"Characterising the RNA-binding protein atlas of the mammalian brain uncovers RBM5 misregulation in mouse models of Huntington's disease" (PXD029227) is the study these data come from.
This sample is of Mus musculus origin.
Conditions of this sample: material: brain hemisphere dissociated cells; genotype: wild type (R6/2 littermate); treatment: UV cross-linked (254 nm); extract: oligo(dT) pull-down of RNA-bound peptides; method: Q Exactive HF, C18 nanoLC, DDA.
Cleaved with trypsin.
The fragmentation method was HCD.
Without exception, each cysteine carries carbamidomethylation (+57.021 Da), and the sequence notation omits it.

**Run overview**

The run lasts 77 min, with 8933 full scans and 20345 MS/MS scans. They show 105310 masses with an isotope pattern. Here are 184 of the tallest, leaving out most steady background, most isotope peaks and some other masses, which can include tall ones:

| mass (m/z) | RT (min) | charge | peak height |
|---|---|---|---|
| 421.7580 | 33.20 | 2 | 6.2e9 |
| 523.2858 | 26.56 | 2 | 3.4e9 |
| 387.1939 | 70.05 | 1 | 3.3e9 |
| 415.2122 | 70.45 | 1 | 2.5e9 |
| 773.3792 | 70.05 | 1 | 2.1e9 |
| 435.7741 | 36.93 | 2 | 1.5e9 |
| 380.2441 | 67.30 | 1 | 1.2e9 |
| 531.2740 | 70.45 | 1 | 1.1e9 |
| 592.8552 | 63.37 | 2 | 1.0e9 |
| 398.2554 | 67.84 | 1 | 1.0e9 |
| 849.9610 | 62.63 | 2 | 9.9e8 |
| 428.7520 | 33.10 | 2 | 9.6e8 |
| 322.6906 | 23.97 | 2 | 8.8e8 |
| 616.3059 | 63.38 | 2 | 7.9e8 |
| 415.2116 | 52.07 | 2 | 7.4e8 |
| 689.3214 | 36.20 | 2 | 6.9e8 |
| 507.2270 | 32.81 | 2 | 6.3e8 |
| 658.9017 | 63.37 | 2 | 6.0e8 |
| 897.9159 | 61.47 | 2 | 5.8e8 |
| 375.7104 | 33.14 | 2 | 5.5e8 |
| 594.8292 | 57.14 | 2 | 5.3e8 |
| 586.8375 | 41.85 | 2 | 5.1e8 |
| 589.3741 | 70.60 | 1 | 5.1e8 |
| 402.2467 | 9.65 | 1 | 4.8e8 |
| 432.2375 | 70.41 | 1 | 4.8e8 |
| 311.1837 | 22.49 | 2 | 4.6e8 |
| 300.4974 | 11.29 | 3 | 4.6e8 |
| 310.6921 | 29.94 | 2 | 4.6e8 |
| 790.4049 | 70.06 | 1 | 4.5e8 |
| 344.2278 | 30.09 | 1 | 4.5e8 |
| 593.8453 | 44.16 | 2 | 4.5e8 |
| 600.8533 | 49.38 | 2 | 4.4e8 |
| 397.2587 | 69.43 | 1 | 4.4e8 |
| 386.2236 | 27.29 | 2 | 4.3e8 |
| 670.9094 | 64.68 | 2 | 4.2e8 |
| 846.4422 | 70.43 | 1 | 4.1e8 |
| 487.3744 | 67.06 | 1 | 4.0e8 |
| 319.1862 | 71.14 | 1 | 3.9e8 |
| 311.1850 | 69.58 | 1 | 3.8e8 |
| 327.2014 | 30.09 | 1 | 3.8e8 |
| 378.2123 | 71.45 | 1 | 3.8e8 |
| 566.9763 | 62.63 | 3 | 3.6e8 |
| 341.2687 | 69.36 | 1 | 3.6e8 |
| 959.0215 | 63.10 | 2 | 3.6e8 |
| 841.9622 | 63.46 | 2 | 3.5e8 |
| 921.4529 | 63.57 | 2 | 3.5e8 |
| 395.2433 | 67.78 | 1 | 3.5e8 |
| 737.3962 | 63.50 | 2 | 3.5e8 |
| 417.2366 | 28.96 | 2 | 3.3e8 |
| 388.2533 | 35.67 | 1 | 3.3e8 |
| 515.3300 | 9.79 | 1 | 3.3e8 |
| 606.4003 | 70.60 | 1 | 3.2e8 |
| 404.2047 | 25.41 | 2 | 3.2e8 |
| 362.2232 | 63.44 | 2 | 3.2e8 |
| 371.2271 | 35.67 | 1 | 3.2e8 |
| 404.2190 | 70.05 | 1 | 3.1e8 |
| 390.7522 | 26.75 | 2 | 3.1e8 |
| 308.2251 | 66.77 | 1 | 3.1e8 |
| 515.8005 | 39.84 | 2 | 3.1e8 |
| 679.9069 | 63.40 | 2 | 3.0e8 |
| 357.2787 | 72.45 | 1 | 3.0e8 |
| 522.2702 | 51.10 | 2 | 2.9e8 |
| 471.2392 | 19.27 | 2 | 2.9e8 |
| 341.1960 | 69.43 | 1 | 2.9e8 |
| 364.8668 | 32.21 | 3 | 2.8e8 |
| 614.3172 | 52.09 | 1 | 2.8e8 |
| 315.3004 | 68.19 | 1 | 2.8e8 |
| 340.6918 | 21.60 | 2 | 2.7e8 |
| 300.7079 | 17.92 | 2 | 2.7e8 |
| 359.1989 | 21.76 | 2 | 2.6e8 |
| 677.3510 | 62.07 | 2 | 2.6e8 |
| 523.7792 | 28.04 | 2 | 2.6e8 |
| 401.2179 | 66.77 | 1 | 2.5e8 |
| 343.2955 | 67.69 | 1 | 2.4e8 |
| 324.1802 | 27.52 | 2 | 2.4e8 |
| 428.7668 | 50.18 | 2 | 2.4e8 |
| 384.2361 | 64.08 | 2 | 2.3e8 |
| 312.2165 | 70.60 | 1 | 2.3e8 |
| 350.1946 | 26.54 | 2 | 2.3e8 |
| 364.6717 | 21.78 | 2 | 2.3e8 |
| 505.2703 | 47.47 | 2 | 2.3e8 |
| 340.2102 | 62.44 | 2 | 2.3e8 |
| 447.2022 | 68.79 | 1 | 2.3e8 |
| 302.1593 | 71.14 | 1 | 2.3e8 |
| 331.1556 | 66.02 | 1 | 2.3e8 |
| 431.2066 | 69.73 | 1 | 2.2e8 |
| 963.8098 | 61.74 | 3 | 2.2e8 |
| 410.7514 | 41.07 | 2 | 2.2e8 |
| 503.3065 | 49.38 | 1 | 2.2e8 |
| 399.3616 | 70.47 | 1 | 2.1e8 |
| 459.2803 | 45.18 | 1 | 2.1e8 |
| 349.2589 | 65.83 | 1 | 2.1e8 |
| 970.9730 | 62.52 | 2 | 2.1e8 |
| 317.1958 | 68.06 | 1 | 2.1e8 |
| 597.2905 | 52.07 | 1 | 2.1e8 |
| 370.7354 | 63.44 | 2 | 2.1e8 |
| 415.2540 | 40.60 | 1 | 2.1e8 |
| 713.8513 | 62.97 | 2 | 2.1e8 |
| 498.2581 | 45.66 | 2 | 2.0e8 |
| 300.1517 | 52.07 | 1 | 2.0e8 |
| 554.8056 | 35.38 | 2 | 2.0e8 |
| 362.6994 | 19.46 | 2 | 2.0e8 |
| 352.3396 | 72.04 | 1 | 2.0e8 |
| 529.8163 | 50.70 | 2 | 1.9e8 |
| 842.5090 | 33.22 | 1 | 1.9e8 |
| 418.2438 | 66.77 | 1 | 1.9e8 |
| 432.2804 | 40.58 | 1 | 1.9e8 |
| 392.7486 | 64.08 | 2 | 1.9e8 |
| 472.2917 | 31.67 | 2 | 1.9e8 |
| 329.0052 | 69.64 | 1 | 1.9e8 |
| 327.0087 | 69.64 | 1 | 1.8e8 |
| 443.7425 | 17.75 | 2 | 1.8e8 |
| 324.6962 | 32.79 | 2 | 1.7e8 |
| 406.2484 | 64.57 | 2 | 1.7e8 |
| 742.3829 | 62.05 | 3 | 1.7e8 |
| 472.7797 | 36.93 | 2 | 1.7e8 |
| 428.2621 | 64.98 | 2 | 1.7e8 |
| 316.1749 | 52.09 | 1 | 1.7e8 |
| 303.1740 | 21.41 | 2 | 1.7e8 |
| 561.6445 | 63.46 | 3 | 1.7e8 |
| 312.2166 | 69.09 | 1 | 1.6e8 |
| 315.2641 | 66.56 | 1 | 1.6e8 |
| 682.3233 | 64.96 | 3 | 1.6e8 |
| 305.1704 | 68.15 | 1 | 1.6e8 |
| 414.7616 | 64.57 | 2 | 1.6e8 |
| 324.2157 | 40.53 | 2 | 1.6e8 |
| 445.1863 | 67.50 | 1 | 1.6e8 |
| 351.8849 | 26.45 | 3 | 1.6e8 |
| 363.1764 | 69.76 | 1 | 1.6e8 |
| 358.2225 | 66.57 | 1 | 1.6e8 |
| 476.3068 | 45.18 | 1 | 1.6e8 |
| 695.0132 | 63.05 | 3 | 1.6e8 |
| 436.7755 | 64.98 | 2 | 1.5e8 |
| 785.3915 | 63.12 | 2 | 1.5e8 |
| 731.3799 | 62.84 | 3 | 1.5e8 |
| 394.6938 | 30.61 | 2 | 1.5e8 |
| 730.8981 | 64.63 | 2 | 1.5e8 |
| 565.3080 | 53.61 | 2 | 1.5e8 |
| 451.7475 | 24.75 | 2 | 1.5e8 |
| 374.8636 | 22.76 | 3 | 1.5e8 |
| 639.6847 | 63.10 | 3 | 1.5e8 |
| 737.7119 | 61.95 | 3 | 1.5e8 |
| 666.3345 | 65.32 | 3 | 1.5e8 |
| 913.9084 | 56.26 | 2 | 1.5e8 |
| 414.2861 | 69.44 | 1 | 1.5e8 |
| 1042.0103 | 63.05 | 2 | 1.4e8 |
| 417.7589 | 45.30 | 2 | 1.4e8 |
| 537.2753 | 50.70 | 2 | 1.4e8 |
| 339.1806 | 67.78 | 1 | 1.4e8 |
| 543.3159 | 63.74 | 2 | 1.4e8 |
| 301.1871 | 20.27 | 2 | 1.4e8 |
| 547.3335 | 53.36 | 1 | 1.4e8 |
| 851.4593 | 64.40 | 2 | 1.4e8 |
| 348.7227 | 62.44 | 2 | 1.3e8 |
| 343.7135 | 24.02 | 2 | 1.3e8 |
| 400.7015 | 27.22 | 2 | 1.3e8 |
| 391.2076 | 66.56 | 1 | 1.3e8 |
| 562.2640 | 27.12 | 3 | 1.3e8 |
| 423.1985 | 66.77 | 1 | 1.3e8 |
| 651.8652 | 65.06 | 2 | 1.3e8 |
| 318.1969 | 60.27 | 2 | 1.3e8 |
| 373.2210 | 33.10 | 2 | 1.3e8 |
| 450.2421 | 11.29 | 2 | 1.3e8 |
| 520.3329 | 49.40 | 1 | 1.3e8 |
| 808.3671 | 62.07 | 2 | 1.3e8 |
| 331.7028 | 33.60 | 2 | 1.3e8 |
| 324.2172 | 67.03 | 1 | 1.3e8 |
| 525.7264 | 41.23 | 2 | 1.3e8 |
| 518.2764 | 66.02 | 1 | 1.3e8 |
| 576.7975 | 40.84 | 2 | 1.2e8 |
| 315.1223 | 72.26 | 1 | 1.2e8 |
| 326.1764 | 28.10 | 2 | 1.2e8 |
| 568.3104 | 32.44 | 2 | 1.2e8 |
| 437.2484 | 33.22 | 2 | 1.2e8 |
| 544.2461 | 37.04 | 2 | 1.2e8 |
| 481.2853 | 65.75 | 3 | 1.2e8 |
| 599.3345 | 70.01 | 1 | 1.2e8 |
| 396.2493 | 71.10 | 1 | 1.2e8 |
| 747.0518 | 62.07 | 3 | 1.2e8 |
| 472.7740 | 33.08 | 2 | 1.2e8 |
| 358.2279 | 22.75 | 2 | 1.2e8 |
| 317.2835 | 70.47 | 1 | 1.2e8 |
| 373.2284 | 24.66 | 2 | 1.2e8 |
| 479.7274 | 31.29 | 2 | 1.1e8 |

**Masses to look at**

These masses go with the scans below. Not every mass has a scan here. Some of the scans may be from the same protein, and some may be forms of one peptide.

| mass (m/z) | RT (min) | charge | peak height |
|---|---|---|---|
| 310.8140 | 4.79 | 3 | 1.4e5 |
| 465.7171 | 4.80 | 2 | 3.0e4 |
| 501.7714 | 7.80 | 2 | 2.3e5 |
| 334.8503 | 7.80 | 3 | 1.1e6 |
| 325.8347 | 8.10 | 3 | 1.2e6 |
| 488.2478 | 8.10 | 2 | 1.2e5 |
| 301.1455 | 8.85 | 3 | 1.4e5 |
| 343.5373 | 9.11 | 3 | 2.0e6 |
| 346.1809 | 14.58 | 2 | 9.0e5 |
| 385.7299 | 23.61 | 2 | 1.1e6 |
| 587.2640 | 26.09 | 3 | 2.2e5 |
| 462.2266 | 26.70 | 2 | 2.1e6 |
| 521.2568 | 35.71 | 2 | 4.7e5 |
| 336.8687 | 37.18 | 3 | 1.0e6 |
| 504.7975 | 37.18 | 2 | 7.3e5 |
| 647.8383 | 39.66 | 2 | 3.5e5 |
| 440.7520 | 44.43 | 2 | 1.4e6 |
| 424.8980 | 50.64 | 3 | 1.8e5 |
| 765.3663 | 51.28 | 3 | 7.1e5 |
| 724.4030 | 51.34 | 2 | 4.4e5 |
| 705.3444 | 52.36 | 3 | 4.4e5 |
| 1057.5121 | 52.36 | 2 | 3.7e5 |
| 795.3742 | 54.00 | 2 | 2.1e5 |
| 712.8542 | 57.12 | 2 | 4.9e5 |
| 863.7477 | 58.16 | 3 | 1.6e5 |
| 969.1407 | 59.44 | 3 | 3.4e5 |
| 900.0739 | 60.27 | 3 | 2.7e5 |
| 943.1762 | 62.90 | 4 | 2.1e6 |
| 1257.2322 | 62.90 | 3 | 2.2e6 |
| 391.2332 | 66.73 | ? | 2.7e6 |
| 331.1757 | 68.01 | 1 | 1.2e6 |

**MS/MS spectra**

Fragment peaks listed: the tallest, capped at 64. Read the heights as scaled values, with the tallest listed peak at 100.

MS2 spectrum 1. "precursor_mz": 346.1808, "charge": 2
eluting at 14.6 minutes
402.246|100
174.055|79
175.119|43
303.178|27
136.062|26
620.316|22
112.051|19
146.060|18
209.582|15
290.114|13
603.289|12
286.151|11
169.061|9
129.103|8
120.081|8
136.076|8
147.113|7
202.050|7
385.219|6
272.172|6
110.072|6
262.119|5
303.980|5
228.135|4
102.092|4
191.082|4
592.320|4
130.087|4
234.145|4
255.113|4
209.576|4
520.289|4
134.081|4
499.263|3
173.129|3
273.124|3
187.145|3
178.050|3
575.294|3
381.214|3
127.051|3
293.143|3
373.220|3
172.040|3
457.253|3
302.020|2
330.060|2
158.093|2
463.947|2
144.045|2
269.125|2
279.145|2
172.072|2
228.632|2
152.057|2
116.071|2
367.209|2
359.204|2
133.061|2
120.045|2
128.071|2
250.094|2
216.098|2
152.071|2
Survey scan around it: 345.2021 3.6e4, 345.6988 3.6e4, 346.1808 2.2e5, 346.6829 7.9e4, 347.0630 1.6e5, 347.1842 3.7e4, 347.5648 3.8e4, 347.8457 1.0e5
Likeliest peptide: AGSGFPR, moderate, 70%
Source protein: Uncharacterized protein (Ppp1r18os, Q8BS76), if the peptide is right
Peak labels: F immonium = 120.081, y1-NH3 = 158.093, y1 = 175.119, b3 = 216.098, y2 = 272.172, y6-NH3 = 603.289, y6 = 620.316

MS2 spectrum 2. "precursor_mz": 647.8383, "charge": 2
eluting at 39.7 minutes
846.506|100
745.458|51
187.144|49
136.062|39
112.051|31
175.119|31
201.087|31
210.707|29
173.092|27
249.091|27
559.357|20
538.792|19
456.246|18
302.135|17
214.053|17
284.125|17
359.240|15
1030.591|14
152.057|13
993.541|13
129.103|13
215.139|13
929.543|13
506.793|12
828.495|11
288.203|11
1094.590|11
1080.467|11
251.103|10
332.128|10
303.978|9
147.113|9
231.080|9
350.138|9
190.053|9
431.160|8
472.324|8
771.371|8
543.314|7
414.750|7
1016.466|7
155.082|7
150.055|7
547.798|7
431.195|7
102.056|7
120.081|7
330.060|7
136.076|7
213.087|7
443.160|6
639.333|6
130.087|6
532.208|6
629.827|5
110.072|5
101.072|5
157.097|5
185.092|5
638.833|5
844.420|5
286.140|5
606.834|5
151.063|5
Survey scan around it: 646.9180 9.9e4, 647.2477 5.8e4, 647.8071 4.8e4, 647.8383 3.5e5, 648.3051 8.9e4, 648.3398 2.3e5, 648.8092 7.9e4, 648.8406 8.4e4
Likeliest peptide: AETM(+15.99)TVSSLAIR, very high, 99%
Source protein: Band 4.1-like protein 1 (Epb41l1, Q9Z2H5)
Peak labels: E immonium = 102.056, a2 = 173.092, y1 = 175.119, b2 = 201.087, internal TM(+15.99)-H2O = 231.080, internal TM(+15.99) = 249.091, b3-H2O = 284.125, y2 = 288.203, b3 = 302.135, internal TM(+15.99)T-H2O = 332.128, internal TM(+15.99)T = 350.138, y3 = 359.240, y8-H2O++ = 414.750, b4-H2O = 431.160, y4 = 472.324, b5-H2O = 532.208, y10-H2O++ = 538.792, y10++ = 547.798, y5 = 559.357, prec-H2O++ = 638.833, prec-H2O++ M+1 = 639.333, y7 = 745.458, y8-H2O = 828.495, y8 = 846.506, y9-CH4SO = 929.543, y9 = 993.541, y10-CH4SO = 1030.591, y10 = 1094.590

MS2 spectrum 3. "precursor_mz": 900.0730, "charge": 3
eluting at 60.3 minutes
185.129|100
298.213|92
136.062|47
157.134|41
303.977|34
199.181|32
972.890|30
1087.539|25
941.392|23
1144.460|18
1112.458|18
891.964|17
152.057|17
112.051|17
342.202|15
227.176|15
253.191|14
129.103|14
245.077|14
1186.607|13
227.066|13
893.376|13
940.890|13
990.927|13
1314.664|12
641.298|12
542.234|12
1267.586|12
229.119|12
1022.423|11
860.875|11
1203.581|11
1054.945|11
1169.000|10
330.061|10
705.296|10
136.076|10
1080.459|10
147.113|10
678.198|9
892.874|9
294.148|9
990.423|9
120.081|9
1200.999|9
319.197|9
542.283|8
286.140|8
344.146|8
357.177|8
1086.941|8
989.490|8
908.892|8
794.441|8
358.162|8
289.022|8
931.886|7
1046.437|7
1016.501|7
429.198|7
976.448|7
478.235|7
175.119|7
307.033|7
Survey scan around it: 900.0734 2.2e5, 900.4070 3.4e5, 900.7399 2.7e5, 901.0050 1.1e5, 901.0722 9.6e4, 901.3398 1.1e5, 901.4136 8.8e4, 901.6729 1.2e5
Likeliest peptide: ALLIDEVCCQNDGPHSALYTM(+15.99)M(+15.99)K, very high, 99%
Source protein: Pumilio homolog 2 (Pum2, Q80U58)
Peak labels: y1-H2O = 129.103, Y immonium = 136.076, y1 = 147.113, a2 = 157.134, b2 = 185.129, y2 = 294.148, b3 = 298.213, internal LID = 342.202, y5-H2O++ = 344.146, internal IDE = 358.162, y4-CH4SO = 478.235, y4 = 542.234, y5-CH4SO = 641.298, y5 = 705.296, y15-CH4SO++ = 860.875, y15++ = 892.874, y15++ M+1 = 893.376, y16-CH4SO++ = 940.890, y16-CH4SO++ M+1 = 941.392, y16++ = 972.890, y8 = 976.448, y17-CH4SO++ = 990.423, y17-CH4SO++ M+1 = 990.927, y17++ = 1022.423, y18-CH4SO++ = 1054.945, y18++ = 1086.941, y19-CH4SO++ = 1112.458, y19++ = 1144.460, y20-CH4SO++ = 1169.000, y20++ = 1200.999, y11-CH4SO = 1203.581, y11 = 1267.586

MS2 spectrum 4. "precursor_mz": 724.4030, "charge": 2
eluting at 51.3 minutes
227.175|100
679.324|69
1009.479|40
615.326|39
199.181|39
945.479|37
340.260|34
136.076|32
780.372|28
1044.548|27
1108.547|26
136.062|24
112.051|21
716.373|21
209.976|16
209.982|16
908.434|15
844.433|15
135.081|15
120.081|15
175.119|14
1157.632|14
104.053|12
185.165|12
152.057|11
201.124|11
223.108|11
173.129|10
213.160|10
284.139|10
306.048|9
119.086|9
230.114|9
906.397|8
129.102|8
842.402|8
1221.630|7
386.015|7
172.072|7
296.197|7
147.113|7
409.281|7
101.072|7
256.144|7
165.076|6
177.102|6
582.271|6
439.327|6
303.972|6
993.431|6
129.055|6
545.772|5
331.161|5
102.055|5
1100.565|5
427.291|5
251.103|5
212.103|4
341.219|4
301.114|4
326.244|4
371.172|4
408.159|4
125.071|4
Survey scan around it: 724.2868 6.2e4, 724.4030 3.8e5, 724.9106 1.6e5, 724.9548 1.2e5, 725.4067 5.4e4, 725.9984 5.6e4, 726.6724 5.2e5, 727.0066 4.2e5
Likeliest peptide: ILIVTQTPPYM(+15.99)R, very high, 99%
Source protein: La-related protein 1 (Larp1, Q6ZQ58)
Peak labels: Q immonium = 101.072, M immonium = 104.053, Y immonium = 136.076, internal VT-CO = 173.129, y1 = 175.119, internal IV-CO = 185.165, a2 = 199.181, internal VT = 201.124, internal TQ-H2O = 212.103, internal IV = 213.160, b2 = 227.175, internal TQ = 230.114, internal LIV = 326.244, internal TQT = 331.161, b3 = 340.260, internal PYM(+15.99) = 408.159, internal LIVT = 427.291, b4 = 439.327, y9-H2O++ = 545.772, y4 = 582.271, y5-CH4SO = 615.326, y5 = 679.324, y6-CH4SO = 716.373, y6 = 780.372, y7-CH4SO = 844.433, y7 = 908.434, y8-CH4SO = 945.479, y8 = 1009.479, y9-CH4SO = 1044.548, y9 = 1108.547, y10-CH4SO = 1157.632, y10 = 1221.630

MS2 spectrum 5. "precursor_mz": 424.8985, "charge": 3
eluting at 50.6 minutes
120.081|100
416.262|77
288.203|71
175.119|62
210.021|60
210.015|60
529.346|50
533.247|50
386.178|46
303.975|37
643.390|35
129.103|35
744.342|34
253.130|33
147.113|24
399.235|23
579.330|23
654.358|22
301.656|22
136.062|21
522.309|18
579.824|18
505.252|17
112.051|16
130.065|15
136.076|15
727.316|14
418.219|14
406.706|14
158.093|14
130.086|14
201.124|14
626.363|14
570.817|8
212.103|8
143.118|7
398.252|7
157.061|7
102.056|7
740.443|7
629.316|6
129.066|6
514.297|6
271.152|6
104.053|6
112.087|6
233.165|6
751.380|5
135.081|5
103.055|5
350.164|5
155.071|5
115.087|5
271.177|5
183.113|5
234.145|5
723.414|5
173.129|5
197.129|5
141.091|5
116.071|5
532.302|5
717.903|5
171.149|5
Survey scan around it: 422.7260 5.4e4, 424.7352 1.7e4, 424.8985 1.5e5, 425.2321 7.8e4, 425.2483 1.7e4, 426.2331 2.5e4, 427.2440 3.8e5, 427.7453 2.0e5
Likeliest peptide: N(+0.98)NRFPNLQLR, low, 55% / NN(+0.98)RFPNLQLR, low, 45%
The site of the modification is ambiguous.
Source protein: Pumilio homolog 2 (Pum2, Q80U58)
Peak labels, assuming the first: R-NH3 immonium = 112.087, F immonium = 120.081, y1-NH3 = 158.093, y1 = 175.119, internal PN = 212.103, internal NR = 271.152, y2-NH3 = 271.177, y2 = 288.203, b3 = 386.178, y3-H2O = 398.252, y3-NH3 = 399.235, y3 = 416.262, internal NRF = 418.219, a4 = 505.252, y8++ = 522.309, y4 = 529.346, b4 = 533.247, y9-NH3++ = 570.817, y9++ = 579.330, y5-NH3 = 626.363, y5 = 643.390, y6-NH3 = 723.414, b6-NH3 = 727.316, y6 = 740.443, b6 = 744.342

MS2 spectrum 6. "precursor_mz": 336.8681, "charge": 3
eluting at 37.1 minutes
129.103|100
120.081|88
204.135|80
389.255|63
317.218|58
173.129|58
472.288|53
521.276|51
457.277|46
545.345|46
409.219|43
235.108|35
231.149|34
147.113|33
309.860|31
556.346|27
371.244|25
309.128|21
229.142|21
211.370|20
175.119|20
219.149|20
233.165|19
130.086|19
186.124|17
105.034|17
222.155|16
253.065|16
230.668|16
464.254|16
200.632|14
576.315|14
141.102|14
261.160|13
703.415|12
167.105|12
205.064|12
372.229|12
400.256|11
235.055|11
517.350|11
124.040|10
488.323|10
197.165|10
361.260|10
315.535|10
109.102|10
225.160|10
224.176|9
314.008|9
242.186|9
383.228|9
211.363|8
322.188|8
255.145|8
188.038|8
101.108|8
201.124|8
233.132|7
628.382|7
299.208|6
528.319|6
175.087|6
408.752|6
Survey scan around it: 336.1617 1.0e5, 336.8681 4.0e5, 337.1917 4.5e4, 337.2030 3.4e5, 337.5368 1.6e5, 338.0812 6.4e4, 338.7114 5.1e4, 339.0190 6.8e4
Likeliest peptide: KLFVGM(+15.99)LGK, very high, 99%
Source protein: CUGBP Elav-like family member 6 (Celf6, Q7TN33) (or a close relative)
Peak labels: a1 = 101.108, F immonium = 120.081, y1-H2O = 129.103, y1-NH3 = 130.086, y1 = 147.113, b3-H2O++ = 186.124, y2 = 204.135, b2-H2O = 224.176, b2-NH3 = 225.160, b2 = 242.186, y3-H2O = 299.208, prec-CH4SO+++ = 315.535, y3 = 317.218, a3 = 361.260, b3-H2O = 371.244, b3-NH3 = 372.229, b3 = 389.255, y4-CH4SO = 400.256, y5-CH4SO = 457.277, y4 = 464.254, b4 = 488.323, a5 = 517.350, y5 = 521.276, b5-NH3 = 528.319, b5 = 545.345, y6-CH4SO = 556.346, b6-CH4SO = 628.382, y7-CH4SO = 703.415

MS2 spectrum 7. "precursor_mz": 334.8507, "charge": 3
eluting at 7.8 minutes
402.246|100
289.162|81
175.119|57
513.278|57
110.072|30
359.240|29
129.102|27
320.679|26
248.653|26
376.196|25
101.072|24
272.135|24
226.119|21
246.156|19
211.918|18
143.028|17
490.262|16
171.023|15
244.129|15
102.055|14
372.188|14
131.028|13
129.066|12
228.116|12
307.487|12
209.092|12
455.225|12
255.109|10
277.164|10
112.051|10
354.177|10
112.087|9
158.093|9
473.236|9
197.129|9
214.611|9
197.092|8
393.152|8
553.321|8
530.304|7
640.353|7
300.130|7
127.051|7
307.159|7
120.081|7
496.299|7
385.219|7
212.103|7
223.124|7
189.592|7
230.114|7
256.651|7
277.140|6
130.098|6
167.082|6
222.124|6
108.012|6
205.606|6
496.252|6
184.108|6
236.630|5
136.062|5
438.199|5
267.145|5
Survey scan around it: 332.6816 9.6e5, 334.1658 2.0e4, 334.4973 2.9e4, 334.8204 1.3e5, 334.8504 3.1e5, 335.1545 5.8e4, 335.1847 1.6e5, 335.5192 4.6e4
Likeliest peptide: DKQTQLNR, very high, 99%
Source protein: RNA-binding protein 10 (Rbm10, Q99KG3)
Peak labels: Q immonium = 101.072, R-NH3 immonium = 112.087, y1-NH3 = 158.093, y1 = 175.119, internal QT-H2O = 212.103, b2-H2O = 226.119, b4-H2O++ = 228.116, internal QT = 230.114, b2 = 244.129, y2-NH3 = 272.135, y2 = 289.162, b3-H2O = 354.177, b3 = 372.188, y3-NH3 = 385.219, y3 = 402.246, b4-H2O = 455.225, b4 = 473.236, y4-NH3 = 513.278, y4 = 530.304

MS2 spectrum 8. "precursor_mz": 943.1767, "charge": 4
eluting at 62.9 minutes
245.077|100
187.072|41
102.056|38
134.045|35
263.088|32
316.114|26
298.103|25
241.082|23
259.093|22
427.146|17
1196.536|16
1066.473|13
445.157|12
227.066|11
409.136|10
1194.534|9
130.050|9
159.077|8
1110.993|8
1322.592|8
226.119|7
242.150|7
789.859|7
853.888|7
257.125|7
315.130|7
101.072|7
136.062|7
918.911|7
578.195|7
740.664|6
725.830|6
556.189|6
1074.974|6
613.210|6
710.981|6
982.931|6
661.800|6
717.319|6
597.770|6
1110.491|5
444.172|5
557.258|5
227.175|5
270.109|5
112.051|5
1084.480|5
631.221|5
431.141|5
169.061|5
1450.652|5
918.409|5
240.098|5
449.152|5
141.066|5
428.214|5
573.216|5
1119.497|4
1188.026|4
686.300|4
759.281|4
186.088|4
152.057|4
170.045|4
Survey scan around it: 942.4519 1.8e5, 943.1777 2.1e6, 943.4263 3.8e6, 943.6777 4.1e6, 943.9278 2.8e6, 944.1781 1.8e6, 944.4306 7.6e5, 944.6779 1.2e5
Likeliest peptide: AACEQLHQQQQQQQEETTAATLLLQGEEEGEED, high, 90%
Source protein: Transcriptional activator protein Pur-alpha (Pura, P42669)
Peak labels: Q immonium = 101.072, E immonium = 102.056, y1 = 134.045, internal GE-CO = 159.077, internal GE-H2O = 169.061, internal QG = 186.088, internal GE = 187.072, internal LL = 227.175, internal EE-H2O = 241.082, internal QL = 242.150, y2-H2O = 245.077, internal QQ = 257.125, internal EE = 259.093, y2 = 263.088, internal GEE-H2O = 298.103, internal QGE = 315.130, internal GEE = 316.114, internal LQGE = 428.214, y4-H2O = 431.141, internal QGEE = 444.172, internal GEEE = 445.157, y4 = 449.152, y5 = 578.195, b10++ = 597.770, b11++ = 661.800, b12-NH3++ = 717.319, b12++ = 725.830, b13++ = 789.859, b14++ = 853.888, b15++ = 918.409, b15++ M+1 = 918.911, b16++ = 982.931, b9 = 1066.473, b18-H2O++ = 1074.974, b19-H2O++ = 1110.491, b19-NH3++ = 1110.993, b19++ = 1119.497, b10 = 1194.534, b21-H2O++ = 1196.536, b11 = 1322.592, b12 = 1450.652

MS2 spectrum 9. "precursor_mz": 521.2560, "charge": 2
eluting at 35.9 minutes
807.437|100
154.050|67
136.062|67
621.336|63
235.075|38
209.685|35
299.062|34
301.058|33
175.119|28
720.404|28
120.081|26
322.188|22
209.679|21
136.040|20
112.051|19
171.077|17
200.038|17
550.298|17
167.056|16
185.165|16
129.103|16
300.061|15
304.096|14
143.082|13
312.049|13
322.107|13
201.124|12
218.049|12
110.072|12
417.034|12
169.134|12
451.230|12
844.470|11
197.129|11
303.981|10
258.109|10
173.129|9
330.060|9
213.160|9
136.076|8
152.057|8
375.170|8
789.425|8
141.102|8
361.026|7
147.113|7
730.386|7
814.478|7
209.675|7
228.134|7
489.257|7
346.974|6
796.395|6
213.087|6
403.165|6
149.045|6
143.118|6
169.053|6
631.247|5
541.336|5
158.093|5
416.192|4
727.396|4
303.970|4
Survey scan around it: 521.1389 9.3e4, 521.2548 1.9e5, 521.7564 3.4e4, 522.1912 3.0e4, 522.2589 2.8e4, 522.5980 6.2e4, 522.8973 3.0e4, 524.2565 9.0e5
Likeliest peptide: SM(+15.99)SVAVEFR, very high, 99%
Source protein: Transcriptional activator protein Pur-alpha (Pura, P42669)
Peak labels: F immonium = 120.081, y1-NH3 = 158.093, b2-CH4SO = 171.077, y1 = 175.119, b2 = 235.075, b3-CH4SO = 258.109, b3-H2O = 304.096, b3 = 322.107, y2 = 322.188, b4-H2O = 403.165, y3 = 451.230, prec-CH4SO++ = 489.257, y4 = 550.298, y5 = 621.336, y6 = 720.404, y7-H2O = 789.425, y7 = 807.437

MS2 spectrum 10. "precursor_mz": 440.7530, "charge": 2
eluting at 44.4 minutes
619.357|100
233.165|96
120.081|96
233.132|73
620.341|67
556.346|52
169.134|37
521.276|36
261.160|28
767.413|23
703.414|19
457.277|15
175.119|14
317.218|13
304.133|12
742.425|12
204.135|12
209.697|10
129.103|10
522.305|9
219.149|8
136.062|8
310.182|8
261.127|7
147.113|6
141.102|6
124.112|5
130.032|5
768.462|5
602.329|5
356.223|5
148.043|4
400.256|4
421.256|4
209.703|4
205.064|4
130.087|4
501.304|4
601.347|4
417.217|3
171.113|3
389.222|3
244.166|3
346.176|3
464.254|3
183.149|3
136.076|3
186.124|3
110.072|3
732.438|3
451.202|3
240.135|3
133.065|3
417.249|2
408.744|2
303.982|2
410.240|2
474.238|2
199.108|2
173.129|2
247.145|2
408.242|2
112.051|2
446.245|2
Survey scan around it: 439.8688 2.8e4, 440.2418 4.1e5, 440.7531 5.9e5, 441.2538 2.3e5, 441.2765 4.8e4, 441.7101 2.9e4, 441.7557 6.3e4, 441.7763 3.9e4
Against scan 6, the neutral mass is about 128.09 Da lighter. The peaks in common include scan 6's y1, y2, y3, y4 and y5. Moved by the same mass: scan 6's b3 to 261.160 (b2 here), b5 to 417.249 (b4 here).
Likeliest peptide: LFVGM(+15.99)LGK, very high, 99%
Source protein: CUGBP Elav-like family member 6 (Celf6, Q7TN33) (or a close relative)
Peak labels: F immonium = 120.081, y1-H2O = 129.103, y1-NH3 = 130.087, y1 = 147.113, internal LG = 171.113, y2-H2O = 186.124, y2 = 204.135, internal GM(+15.99) = 205.064, internal FV-CO = 219.149, internal M(+15.99)L-CO = 233.132, a2 = 233.165, internal FV = 247.145, internal M(+15.99)L = 261.127, b2 = 261.160, internal VGM(+15.99) = 304.133, y3 = 317.218, y4-CH4SO = 400.256, internal VGM(+15.99)L = 417.217, b4 = 417.249, y4-H2O = 446.245, internal FVGM(+15.99) = 451.202, y5-CH4SO = 457.277, y4 = 464.254, y5 = 521.276, y6-CH4SO = 556.346, y6 = 620.341, y7-CH4SO = 703.414, y7 = 767.413

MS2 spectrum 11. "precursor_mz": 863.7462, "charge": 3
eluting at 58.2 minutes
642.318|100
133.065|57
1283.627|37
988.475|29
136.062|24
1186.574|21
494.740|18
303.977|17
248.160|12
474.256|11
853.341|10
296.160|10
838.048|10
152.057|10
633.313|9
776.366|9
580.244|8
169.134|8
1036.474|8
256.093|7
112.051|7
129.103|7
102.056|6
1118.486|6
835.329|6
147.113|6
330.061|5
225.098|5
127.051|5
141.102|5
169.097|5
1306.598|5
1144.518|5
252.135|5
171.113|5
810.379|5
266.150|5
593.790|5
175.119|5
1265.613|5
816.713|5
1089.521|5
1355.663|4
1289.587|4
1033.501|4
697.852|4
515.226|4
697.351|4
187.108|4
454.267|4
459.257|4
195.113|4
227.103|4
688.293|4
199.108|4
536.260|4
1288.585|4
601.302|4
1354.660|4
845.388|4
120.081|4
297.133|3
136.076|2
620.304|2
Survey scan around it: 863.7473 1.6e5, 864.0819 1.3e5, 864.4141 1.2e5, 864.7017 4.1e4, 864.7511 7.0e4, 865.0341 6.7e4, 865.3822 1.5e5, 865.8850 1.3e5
Likeliest peptide: GSEPATYM(+15.99)PVSVAPPTPAW(+31.99)QPETK, very low, 35%
Source protein: La-related protein 1 (Larp1, Q6ZQ58), if the peptide is right
Peak labels: E immonium = 102.056, b2-H2O = 127.051, y1-H2O = 129.103, Y immonium = 136.076, internal PA-CO = 141.102, y1 = 147.113, internal PA = 169.097, internal VA = 171.113, internal VS = 187.108, internal PP = 195.113, internal PT = 199.108, internal EP = 227.103, y2 = 248.160, b3-H2O = 256.093, internal APP = 266.150, internal PPT = 296.160, internal PVSVA = 454.267, y4 = 474.256, y8++ = 494.740, internal PAW(+31.99)Q = 515.226, y9-H2O++ = 536.260, internal PATYM(+15.99) = 580.244, y10++ = 593.790, y11-H2O++ = 633.313, y11++ = 642.318, b7-H2O = 688.293, b8-H2O = 835.329, b8 = 853.341, y8 = 988.475, y9 = 1089.521, b11-H2O = 1118.486, y10 = 1186.574, y11-H2O = 1265.613, y11 = 1283.627, b13-H2O = 1288.585, b13-H2O M+1 = 1289.587, b13 = 1306.598, y12 = 1354.660, y12 M+1 = 1355.663

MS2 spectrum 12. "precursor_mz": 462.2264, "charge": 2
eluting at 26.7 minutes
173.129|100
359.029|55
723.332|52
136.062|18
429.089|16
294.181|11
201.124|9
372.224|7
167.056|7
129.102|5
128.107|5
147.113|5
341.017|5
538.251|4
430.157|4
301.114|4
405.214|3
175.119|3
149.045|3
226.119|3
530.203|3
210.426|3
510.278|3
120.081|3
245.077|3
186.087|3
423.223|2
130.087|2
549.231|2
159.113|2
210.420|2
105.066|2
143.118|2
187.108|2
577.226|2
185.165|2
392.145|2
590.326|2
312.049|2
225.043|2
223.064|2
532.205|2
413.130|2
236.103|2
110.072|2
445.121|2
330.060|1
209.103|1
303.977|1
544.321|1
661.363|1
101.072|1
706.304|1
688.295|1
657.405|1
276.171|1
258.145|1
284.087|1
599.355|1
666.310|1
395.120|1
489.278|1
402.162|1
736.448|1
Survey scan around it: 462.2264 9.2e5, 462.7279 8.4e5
Likeliest peptide: SIGQDEFK, very high, 99%
Source protein: Calcium uptake protein 3, mitochondrial (Micu3, Q9CTY5)
Peak labels: Q immonium = 101.072, F immonium = 120.081, y1-H2O = 129.102, y1-NH3 = 130.087, y1 = 147.113, a2 = 173.129, internal GQ = 186.087, b2 = 201.124, internal DE = 245.077, b3 = 258.145, y2-H2O = 276.171, y2 = 294.181, internal GQD = 301.114, internal DEF = 392.145, y3-H2O = 405.214, y3 = 423.223, internal GQDE = 430.157, y4 = 538.251, y5 = 666.310, y6-NH3 = 706.304, y6 = 723.332

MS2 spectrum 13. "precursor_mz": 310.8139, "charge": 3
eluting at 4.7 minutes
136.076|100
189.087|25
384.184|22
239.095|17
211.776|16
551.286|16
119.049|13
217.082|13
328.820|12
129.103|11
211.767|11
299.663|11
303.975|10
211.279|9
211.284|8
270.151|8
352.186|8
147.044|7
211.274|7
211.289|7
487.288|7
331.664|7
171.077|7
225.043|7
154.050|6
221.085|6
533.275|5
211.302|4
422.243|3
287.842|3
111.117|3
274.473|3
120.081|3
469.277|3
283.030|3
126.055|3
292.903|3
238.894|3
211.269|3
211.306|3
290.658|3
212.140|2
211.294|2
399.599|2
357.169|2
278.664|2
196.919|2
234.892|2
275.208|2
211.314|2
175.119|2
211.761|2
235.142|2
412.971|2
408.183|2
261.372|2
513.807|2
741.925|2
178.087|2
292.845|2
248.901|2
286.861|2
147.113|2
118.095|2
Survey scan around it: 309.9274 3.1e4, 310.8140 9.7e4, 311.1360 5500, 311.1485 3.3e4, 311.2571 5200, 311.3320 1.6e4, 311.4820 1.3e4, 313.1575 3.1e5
Likeliest peptide: YSEEM(+15.99)KK, very high, 98%
Source protein: Transcriptional activator protein Pur-alpha (Pura, P42669)
Peak labels: y1-H2O = 129.103, Y immonium = 136.076, y1 = 147.113, y2 = 275.208, y5-H2O++ = 331.664, y6-CH4SO++ = 352.186, y6++ = 384.184, y3 = 422.243, y4-CH4SO = 487.288, y4-H2O = 533.275, y4 = 551.286

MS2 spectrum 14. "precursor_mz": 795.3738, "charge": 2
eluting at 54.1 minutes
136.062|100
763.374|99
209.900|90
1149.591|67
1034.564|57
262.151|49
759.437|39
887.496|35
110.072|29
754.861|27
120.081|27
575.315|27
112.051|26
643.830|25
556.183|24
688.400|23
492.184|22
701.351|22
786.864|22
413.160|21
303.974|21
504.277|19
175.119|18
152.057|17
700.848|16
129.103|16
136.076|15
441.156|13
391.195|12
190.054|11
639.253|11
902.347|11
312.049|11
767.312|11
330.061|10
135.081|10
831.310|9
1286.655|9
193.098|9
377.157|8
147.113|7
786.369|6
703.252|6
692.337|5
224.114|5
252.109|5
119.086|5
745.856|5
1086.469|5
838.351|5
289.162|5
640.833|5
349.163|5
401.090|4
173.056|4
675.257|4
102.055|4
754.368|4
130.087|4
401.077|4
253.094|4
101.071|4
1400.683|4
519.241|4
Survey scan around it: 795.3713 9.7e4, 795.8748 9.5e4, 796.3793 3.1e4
Likeliest peptide: (+42.01)-M(+15.99)NHDFQALALESR, very high, 99%
Source protein: Pumilio homolog 2 (Pum2, Q80U58)
Peak labels: Q immonium = 101.071, E immonium = 102.055, H immonium = 110.072, F immonium = 120.081, y1 = 175.119, b1 = 190.054, internal NH-CO = 224.114, internal NH = 252.109, internal HD = 253.094, y2 = 262.151, b3-CH4SO = 377.157, y3 = 391.195, a3 = 413.160, b3 = 441.156, b4-CH4SO = 492.184, y4 = 504.277, b4 = 556.183, y5 = 575.315, b5-CH4SO = 639.253, y11++ = 643.830, a5 = 675.257, y6 = 688.400, y12-NH3++ = 692.337, y12++ = 700.848, y12++ M+1 = 701.351, b5 = 703.252, y7 = 759.437, prec-CH4SO++ = 763.374, b6-CH4SO = 767.312, prec-H2O++ = 786.369, prec-NH3++ = 786.864, b6 = 831.310, b7-CH4SO = 838.351, y8 = 887.496, b7 = 902.347, y9 = 1034.564, b9 = 1086.469, y10 = 1149.591, y11 = 1286.655, y12 = 1400.683

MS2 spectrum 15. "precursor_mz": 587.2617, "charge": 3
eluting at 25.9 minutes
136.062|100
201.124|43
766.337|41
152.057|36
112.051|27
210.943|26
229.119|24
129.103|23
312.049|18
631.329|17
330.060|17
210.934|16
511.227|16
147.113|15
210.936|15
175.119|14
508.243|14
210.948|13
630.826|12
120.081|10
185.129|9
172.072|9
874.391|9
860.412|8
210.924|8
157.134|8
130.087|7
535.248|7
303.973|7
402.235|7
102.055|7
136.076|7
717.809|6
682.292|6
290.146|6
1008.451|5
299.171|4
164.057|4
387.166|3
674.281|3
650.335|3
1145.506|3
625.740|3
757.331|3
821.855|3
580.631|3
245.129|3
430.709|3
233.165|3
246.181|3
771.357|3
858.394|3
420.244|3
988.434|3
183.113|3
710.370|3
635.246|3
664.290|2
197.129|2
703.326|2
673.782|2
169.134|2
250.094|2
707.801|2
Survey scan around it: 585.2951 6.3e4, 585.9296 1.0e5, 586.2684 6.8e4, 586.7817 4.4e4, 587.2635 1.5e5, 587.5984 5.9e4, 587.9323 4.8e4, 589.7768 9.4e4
Likeliest peptide: VEPAW(+31.99)HDQDETSSVK, high, 90%
Source protein: La-related protein 1 (Larp1, Q6ZQ58)
Peak labels: E immonium = 102.055, y1-H2O = 129.103, y1-NH3 = 130.087, y1 = 147.113, a2 = 201.124, b2 = 229.119, y2 = 246.181, internal PAW(+31.99) = 387.166, y4-H2O = 402.235, y4 = 420.244, y13+++ = 511.227, y6 = 650.335, y11-NH3++ = 673.782, y11-NH3++ M+1 = 674.281, y11++ = 682.292, y12++ = 717.809, y13-H2O++ = 757.331, y13++ = 766.337, y14-H2O++ = 821.855, y9 = 1008.451, y10 = 1145.506

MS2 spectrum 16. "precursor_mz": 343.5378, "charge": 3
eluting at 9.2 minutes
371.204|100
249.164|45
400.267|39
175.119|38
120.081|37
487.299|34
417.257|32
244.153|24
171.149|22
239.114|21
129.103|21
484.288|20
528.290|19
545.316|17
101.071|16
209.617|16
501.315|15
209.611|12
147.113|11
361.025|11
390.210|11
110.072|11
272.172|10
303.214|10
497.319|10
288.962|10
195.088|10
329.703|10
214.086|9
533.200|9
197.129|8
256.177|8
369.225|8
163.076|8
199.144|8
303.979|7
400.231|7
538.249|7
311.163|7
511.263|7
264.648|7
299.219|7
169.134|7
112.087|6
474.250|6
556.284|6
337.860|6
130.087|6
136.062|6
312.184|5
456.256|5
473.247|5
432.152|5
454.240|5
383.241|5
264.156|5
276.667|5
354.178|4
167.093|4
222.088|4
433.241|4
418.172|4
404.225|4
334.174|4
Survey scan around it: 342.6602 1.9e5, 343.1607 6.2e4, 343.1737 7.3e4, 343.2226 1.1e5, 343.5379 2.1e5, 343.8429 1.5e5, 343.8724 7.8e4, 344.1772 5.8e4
Likeliest peptide: RVDIQNKR, very high, 99%
Source protein: Transcriptional activator protein Pur-alpha (Pura, P42669)
Peak labels: Q immonium = 101.071, R-NH3 immonium = 112.087, b2-NH3++ = 120.081, y1 = 175.119, b2 = 256.177, y4-NH3++ = 264.648, y2 = 303.214, y5++ = 329.703, prec-NH3+++ = 337.860, b3-NH3 = 354.178, b3 = 371.204, y3-NH3 = 400.231, y3 = 417.257, b4 = 484.288, y4-NH3 = 528.290, y4 = 545.316

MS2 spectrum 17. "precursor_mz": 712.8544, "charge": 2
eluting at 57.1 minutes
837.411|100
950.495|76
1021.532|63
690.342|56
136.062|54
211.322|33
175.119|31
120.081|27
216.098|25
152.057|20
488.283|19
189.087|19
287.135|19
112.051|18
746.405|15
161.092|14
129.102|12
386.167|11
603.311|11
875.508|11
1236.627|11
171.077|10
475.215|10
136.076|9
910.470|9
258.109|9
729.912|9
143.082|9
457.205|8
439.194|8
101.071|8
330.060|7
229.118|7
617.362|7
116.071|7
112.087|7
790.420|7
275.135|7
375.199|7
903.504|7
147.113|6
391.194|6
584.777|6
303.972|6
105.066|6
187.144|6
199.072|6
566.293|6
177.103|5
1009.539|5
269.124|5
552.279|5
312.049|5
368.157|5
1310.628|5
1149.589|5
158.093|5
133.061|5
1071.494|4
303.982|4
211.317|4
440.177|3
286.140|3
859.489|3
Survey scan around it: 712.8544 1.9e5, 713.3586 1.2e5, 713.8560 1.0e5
Likeliest peptide: STSQALFSDLAER, very high, 99%
Source protein: Calcium uptake protein 3, mitochondrial (Micu3, Q9CTY5)
Peak labels: Q immonium = 101.071, R-NH3 immonium = 112.087, F immonium = 120.081, y1-NH3 = 158.093, a2 = 161.092, b2-H2O = 171.077, y1 = 175.119, b2 = 189.087, internal SQ = 216.098, internal DL = 229.118, b3-H2O = 258.109, y2-NH3 = 287.135, y3 = 375.199, b4-H2O = 386.167, b5-H2O = 457.205, b5 = 475.215, y4 = 488.283, y10-H2O++ = 566.293, y5 = 603.311, y6 = 690.342, y7 = 837.411, y8 = 950.495, y9 = 1021.532, y10 = 1149.589, y11 = 1236.627

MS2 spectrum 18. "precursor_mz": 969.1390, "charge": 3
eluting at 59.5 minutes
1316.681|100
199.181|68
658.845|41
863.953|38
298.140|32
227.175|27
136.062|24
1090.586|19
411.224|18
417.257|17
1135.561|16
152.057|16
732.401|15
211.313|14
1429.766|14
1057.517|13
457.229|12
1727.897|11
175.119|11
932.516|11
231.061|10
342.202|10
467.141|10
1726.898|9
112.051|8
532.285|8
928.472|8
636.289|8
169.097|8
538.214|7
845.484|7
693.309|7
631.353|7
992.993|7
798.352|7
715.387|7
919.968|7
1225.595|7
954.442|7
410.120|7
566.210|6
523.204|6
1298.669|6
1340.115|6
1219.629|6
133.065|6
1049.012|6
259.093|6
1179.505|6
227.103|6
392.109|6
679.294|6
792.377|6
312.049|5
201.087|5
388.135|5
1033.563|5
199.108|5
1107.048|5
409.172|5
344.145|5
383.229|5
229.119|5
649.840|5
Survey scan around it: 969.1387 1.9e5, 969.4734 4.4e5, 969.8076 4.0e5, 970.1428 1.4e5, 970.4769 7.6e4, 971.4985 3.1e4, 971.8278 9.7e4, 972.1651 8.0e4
Likeliest peptide: not identified

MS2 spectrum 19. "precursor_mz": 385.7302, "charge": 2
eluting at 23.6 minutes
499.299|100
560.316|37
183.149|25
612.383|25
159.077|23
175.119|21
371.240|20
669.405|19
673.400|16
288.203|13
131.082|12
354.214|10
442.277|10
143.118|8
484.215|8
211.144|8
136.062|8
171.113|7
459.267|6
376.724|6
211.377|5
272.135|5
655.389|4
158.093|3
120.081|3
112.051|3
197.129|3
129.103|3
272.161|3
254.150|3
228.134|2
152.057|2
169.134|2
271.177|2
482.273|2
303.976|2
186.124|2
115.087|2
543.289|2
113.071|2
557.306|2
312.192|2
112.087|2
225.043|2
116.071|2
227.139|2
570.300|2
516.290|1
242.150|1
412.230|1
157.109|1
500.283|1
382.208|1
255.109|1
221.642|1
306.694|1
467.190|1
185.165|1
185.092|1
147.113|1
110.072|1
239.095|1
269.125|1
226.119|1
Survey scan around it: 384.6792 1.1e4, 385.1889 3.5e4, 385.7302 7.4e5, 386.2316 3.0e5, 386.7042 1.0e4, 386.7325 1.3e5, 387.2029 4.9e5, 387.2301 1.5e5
Likeliest peptide: TGLGAPVR, very high, 99%
Source protein: Pumilio homolog 2 (Pum2, Q80U58)
Peak labels: R-NH3 immonium = 112.087, a2 = 131.082, internal GL-CO = 143.118, y1-H2O = 157.109, y1-NH3 = 158.093, b2 = 159.077, internal PV-CO = 169.134, internal GL = 171.113, y1 = 175.119, internal PV = 197.129, y4++ = 221.642, internal GAP = 226.119, internal GLG = 228.134, internal LGA = 242.150, b3-H2O = 254.150, b3 = 272.161, y6++ = 306.694, y3-NH3 = 354.214, y3 = 371.240, prec-H2O++ = 376.724, b5-H2O = 382.208, y4 = 442.277, y5-NH3 = 482.273, y5 = 499.299, y6 = 612.383, y7 = 669.405

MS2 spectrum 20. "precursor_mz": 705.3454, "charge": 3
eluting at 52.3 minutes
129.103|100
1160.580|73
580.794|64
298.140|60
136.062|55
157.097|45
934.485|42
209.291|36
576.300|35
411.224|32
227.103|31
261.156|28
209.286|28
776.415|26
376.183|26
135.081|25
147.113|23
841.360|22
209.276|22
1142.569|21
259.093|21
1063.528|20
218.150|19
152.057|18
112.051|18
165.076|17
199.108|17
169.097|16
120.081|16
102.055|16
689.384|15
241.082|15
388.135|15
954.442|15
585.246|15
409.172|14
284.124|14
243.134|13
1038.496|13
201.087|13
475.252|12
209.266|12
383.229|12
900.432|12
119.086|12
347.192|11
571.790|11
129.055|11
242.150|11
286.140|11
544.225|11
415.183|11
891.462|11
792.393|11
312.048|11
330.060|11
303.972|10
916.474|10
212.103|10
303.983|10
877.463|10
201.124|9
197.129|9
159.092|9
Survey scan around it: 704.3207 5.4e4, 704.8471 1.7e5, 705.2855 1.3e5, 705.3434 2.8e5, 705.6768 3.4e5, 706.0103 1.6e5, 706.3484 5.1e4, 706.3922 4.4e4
Likeliest peptide: GVEEEPAELPEGTSLTVDNK, very high, 99%
Source protein: Transcriptional activator protein Pur-alpha (Pura, P42669)
Peak labels: E immonium = 102.055, a2 = 129.103, y1 = 147.113, b2 = 157.097, internal PA = 169.097, internal EP-CO = 199.108, internal AE = 201.087, internal SL = 201.124, internal EP = 227.103, internal EE-H2O = 241.082, internal EL = 243.134, internal EE = 259.093, y2 = 261.156, internal PEG = 284.124, b3 = 286.140, internal EPA = 298.140, y3 = 376.183, internal EEE = 388.135, internal PAEL = 411.224, b4 = 415.183, y4 = 475.252, b5 = 544.225, y11-H2O++ = 571.790, y5 = 576.300, y11++ = 580.794, y6 = 689.384, y7 = 776.415, b8 = 841.360, y8 = 877.463, y9-H2O = 916.474, y9 = 934.485, b9 = 954.442, y10 = 1063.528, y11-H2O = 1142.569, y11 = 1160.580

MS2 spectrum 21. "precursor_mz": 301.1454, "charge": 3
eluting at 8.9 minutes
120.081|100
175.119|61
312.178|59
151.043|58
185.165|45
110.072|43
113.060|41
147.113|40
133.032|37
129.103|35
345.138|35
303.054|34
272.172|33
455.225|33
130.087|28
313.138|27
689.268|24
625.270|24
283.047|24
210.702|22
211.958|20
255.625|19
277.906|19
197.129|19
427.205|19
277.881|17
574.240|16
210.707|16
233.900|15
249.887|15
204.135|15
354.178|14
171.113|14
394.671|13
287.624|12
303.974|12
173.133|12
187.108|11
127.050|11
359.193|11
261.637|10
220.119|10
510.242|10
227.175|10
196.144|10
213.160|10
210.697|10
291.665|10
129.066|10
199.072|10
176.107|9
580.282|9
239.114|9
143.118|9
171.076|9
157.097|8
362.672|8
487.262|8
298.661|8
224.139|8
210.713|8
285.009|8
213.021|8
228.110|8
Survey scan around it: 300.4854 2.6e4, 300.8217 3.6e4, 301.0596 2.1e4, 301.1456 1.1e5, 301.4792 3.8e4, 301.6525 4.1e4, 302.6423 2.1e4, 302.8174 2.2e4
Likeliest peptide: LVDM(+15.99)DHR, very high, 99%
Source protein: Ceramide-1-phosphate transfer protein (Cptp, Q8BS40)
Peak labels: H immonium = 110.072, y1 = 175.119, a2 = 185.165, b2 = 213.160, y4-CH4SO++ = 255.625, y4++ = 287.624, y2 = 312.178, y5-CH4SO++ = 313.138, y5++ = 345.138, y6-CH4SO++ = 362.672, y6++ = 394.671, y3 = 427.205, y4-CH4SO = 510.242, y4 = 574.240, y5-CH4SO = 625.270, y5 = 689.268

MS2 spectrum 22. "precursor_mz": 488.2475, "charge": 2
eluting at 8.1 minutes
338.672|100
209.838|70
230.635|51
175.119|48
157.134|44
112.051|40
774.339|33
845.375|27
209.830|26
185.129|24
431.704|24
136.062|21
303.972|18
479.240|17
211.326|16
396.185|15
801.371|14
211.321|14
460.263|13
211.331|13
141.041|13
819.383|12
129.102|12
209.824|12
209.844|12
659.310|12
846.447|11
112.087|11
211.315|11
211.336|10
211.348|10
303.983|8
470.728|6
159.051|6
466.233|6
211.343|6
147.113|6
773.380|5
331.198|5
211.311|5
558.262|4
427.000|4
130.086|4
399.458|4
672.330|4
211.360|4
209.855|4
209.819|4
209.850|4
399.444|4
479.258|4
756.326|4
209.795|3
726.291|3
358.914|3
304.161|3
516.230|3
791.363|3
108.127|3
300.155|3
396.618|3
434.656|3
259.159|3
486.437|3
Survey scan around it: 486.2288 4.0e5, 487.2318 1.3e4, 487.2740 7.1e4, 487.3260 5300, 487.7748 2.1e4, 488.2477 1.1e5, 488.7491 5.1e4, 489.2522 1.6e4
Likeliest peptide: LADTDRER, very high, 98%
Source protein: CUGBP Elav-like family member 6 (Celf6, Q7TN33)
Peak labels: R-NH3 immonium = 112.087, a2 = 157.134, y1 = 175.119, b2 = 185.129, b3 = 300.155, y2 = 304.161, y5++ = 338.672, y6++ = 396.185, y7++ = 431.704, y3 = 460.263, prec-H2O++ = 479.240, b5 = 516.230, y4-NH3 = 558.262, y5-NH3 = 659.310, b6 = 672.330, a7 = 773.380, y6-NH3 = 774.339, y6 = 791.363, b7 = 801.371, y7-NH3 = 845.375

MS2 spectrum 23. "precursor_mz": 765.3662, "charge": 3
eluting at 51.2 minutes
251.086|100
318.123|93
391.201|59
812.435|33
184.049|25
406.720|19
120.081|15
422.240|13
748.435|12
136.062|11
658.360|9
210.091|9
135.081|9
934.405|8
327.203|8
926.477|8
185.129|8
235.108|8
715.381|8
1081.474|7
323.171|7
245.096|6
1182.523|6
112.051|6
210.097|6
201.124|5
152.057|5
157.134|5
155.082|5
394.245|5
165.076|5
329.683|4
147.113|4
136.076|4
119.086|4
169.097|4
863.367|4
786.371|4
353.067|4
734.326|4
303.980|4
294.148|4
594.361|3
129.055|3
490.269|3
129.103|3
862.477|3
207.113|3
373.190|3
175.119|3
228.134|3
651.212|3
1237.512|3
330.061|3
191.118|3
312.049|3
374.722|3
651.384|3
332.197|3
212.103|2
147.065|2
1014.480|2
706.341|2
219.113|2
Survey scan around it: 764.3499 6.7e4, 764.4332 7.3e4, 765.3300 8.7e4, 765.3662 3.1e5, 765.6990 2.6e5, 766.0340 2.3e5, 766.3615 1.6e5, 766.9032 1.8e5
Likeliest peptide: LAFSTADSGGGM(+15.99)SGLNPGPAVPM(+15.99)K, high, 90%
Source protein: CUGBP Elav-like family member 6 (Celf6, Q7TN33)
Peak labels: F immonium = 120.081, y1-H2O = 129.103, y1 = 147.113, a2 = 157.134, b2 = 185.129, y2 = 294.148, internal PGPA = 323.171, y3-CH4SO = 327.203, y6++ = 329.683, b3 = 332.197, y3-H2O = 373.190, y8-CH4SO++ = 374.722, y3 = 391.201, y8++ = 406.720, internal PGPAV = 422.240, y4 = 490.269, y6-CH4SO = 594.361, y7-CH4SO = 651.384, y6 = 658.360, b7 = 706.341, y7 = 715.381, y8-CH4SO = 748.435, y17-NH3++ = 786.371, y8 = 812.435, y9-CH4SO = 862.477, y9 = 926.477, b14-H2O = 1237.512

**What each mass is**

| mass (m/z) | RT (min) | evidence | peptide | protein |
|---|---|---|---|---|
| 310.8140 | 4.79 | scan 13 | YSEEM(+15.99)KK | Pura |
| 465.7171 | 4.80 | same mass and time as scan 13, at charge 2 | YSEEM(+15.99)KK | Pura |
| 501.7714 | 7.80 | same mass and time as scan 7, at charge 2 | DKQTQLNR | Rbm10 |
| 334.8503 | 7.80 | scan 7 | DKQTQLNR | Rbm10 |
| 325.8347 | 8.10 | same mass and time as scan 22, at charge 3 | LADTDRER | Celf6 |
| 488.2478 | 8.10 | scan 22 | LADTDRER | Celf6 |
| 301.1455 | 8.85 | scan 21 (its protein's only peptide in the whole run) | LVDM(+15.99)DHR | Cptp (rests on one peptide) |
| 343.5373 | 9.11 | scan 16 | RVDIQNKR | Pura |
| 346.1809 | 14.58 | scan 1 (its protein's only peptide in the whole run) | AGSGFPR (uncertain) | Ppp1r18os, if the peptide is right (rests on one peptide) |
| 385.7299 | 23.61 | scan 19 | TGLGAPVR | Pum2 |
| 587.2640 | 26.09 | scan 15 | VEPAW(+31.99)HDQDETSSVK | Larp1 |
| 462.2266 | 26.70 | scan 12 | SIGQDEFK | Micu3 |
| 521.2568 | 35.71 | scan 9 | SM(+15.99)SVAVEFR | Pura |
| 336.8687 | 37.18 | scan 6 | KLFVGM(+15.99)LGK | Celf6 (or a close relative) |
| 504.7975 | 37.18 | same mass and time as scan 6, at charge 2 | KLFVGM(+15.99)LGK | Celf6 (or a close relative) |
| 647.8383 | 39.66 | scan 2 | AETM(+15.99)TVSSLAIR | Epb41l1 |
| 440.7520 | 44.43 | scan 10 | LFVGM(+15.99)LGK | Celf6 (or a close relative) |
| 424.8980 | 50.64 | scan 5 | N(+0.98)NRFPNLQLR (site uncertain) | Pum2 |
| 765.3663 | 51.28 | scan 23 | LAFSTADSGGGM(+15.99)SGLNPGPAVPM(+15.99)K | Celf6 |
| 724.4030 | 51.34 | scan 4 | ILIVTQTPPYM(+15.99)R | Larp1 |
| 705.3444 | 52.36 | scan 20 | GVEEEPAELPEGTSLTVDNK | Pura |
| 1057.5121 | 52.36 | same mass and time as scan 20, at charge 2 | GVEEEPAELPEGTSLTVDNK | Pura |
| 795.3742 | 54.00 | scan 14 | (+42.01)-M(+15.99)NHDFQALALESR | Pum2 |
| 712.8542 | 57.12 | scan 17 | STSQALFSDLAER | Micu3 |
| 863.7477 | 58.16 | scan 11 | GSEPATYM(+15.99)PVSVAPPTPAW(+31.99)QPETK (only a guess) | Larp1, if the peptide is right |
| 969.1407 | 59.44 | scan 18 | no label | - |
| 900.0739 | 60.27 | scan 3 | ALLIDEVCCQNDGPHSALYTM(+15.99)M(+15.99)K | Pum2 |
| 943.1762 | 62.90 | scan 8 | AACEQLHQQQQQQQEETTAATLLLQGEEEGEED | Pura |
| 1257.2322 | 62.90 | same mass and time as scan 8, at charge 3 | AACEQLHQQQQQQQEETTAATLLLQGEEEGEED | Pura |
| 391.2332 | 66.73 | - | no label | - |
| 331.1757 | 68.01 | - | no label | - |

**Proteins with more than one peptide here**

- Scans 3, 5, 14 and 19: 4 peptides of Pumilio homolog 2 (Pum2, Q80U58). These scans cover residues 1-13, 452-459, 716-725 and 975-997 of its 1066 residues.
- Scans 4 and 15: 2 peptides of La-related protein 1 (Larp1, Q6ZQ58). These scans cover residues 287-301 and 620-631 of its 1072 residues. Scan 11 may belong here too.
- Scans 6, 10, 22 and 23: 4 peptides of CUGBP Elav-like family member 6 (Celf6, Q7TN33). These scans cover residues 18-41, 135-143 and 211-218 of its 460 residues. 2 of the peptides could also come from a close relative.
- Scans 8, 9, 13, 16 and 20: 5 peptides of Transcriptional activator protein Pur-alpha (Pura, P42669). These scans cover residues 64-71, 102-110, 209-228, 273-279 and 289-321 of its 321 residues.
- Scans 12 and 17: 2 peptides of Calcium uptake protein 3, mitochondrial (Micu3, Q9CTY5). These scans cover residues 310-322 and 445-452 of its 523 residues.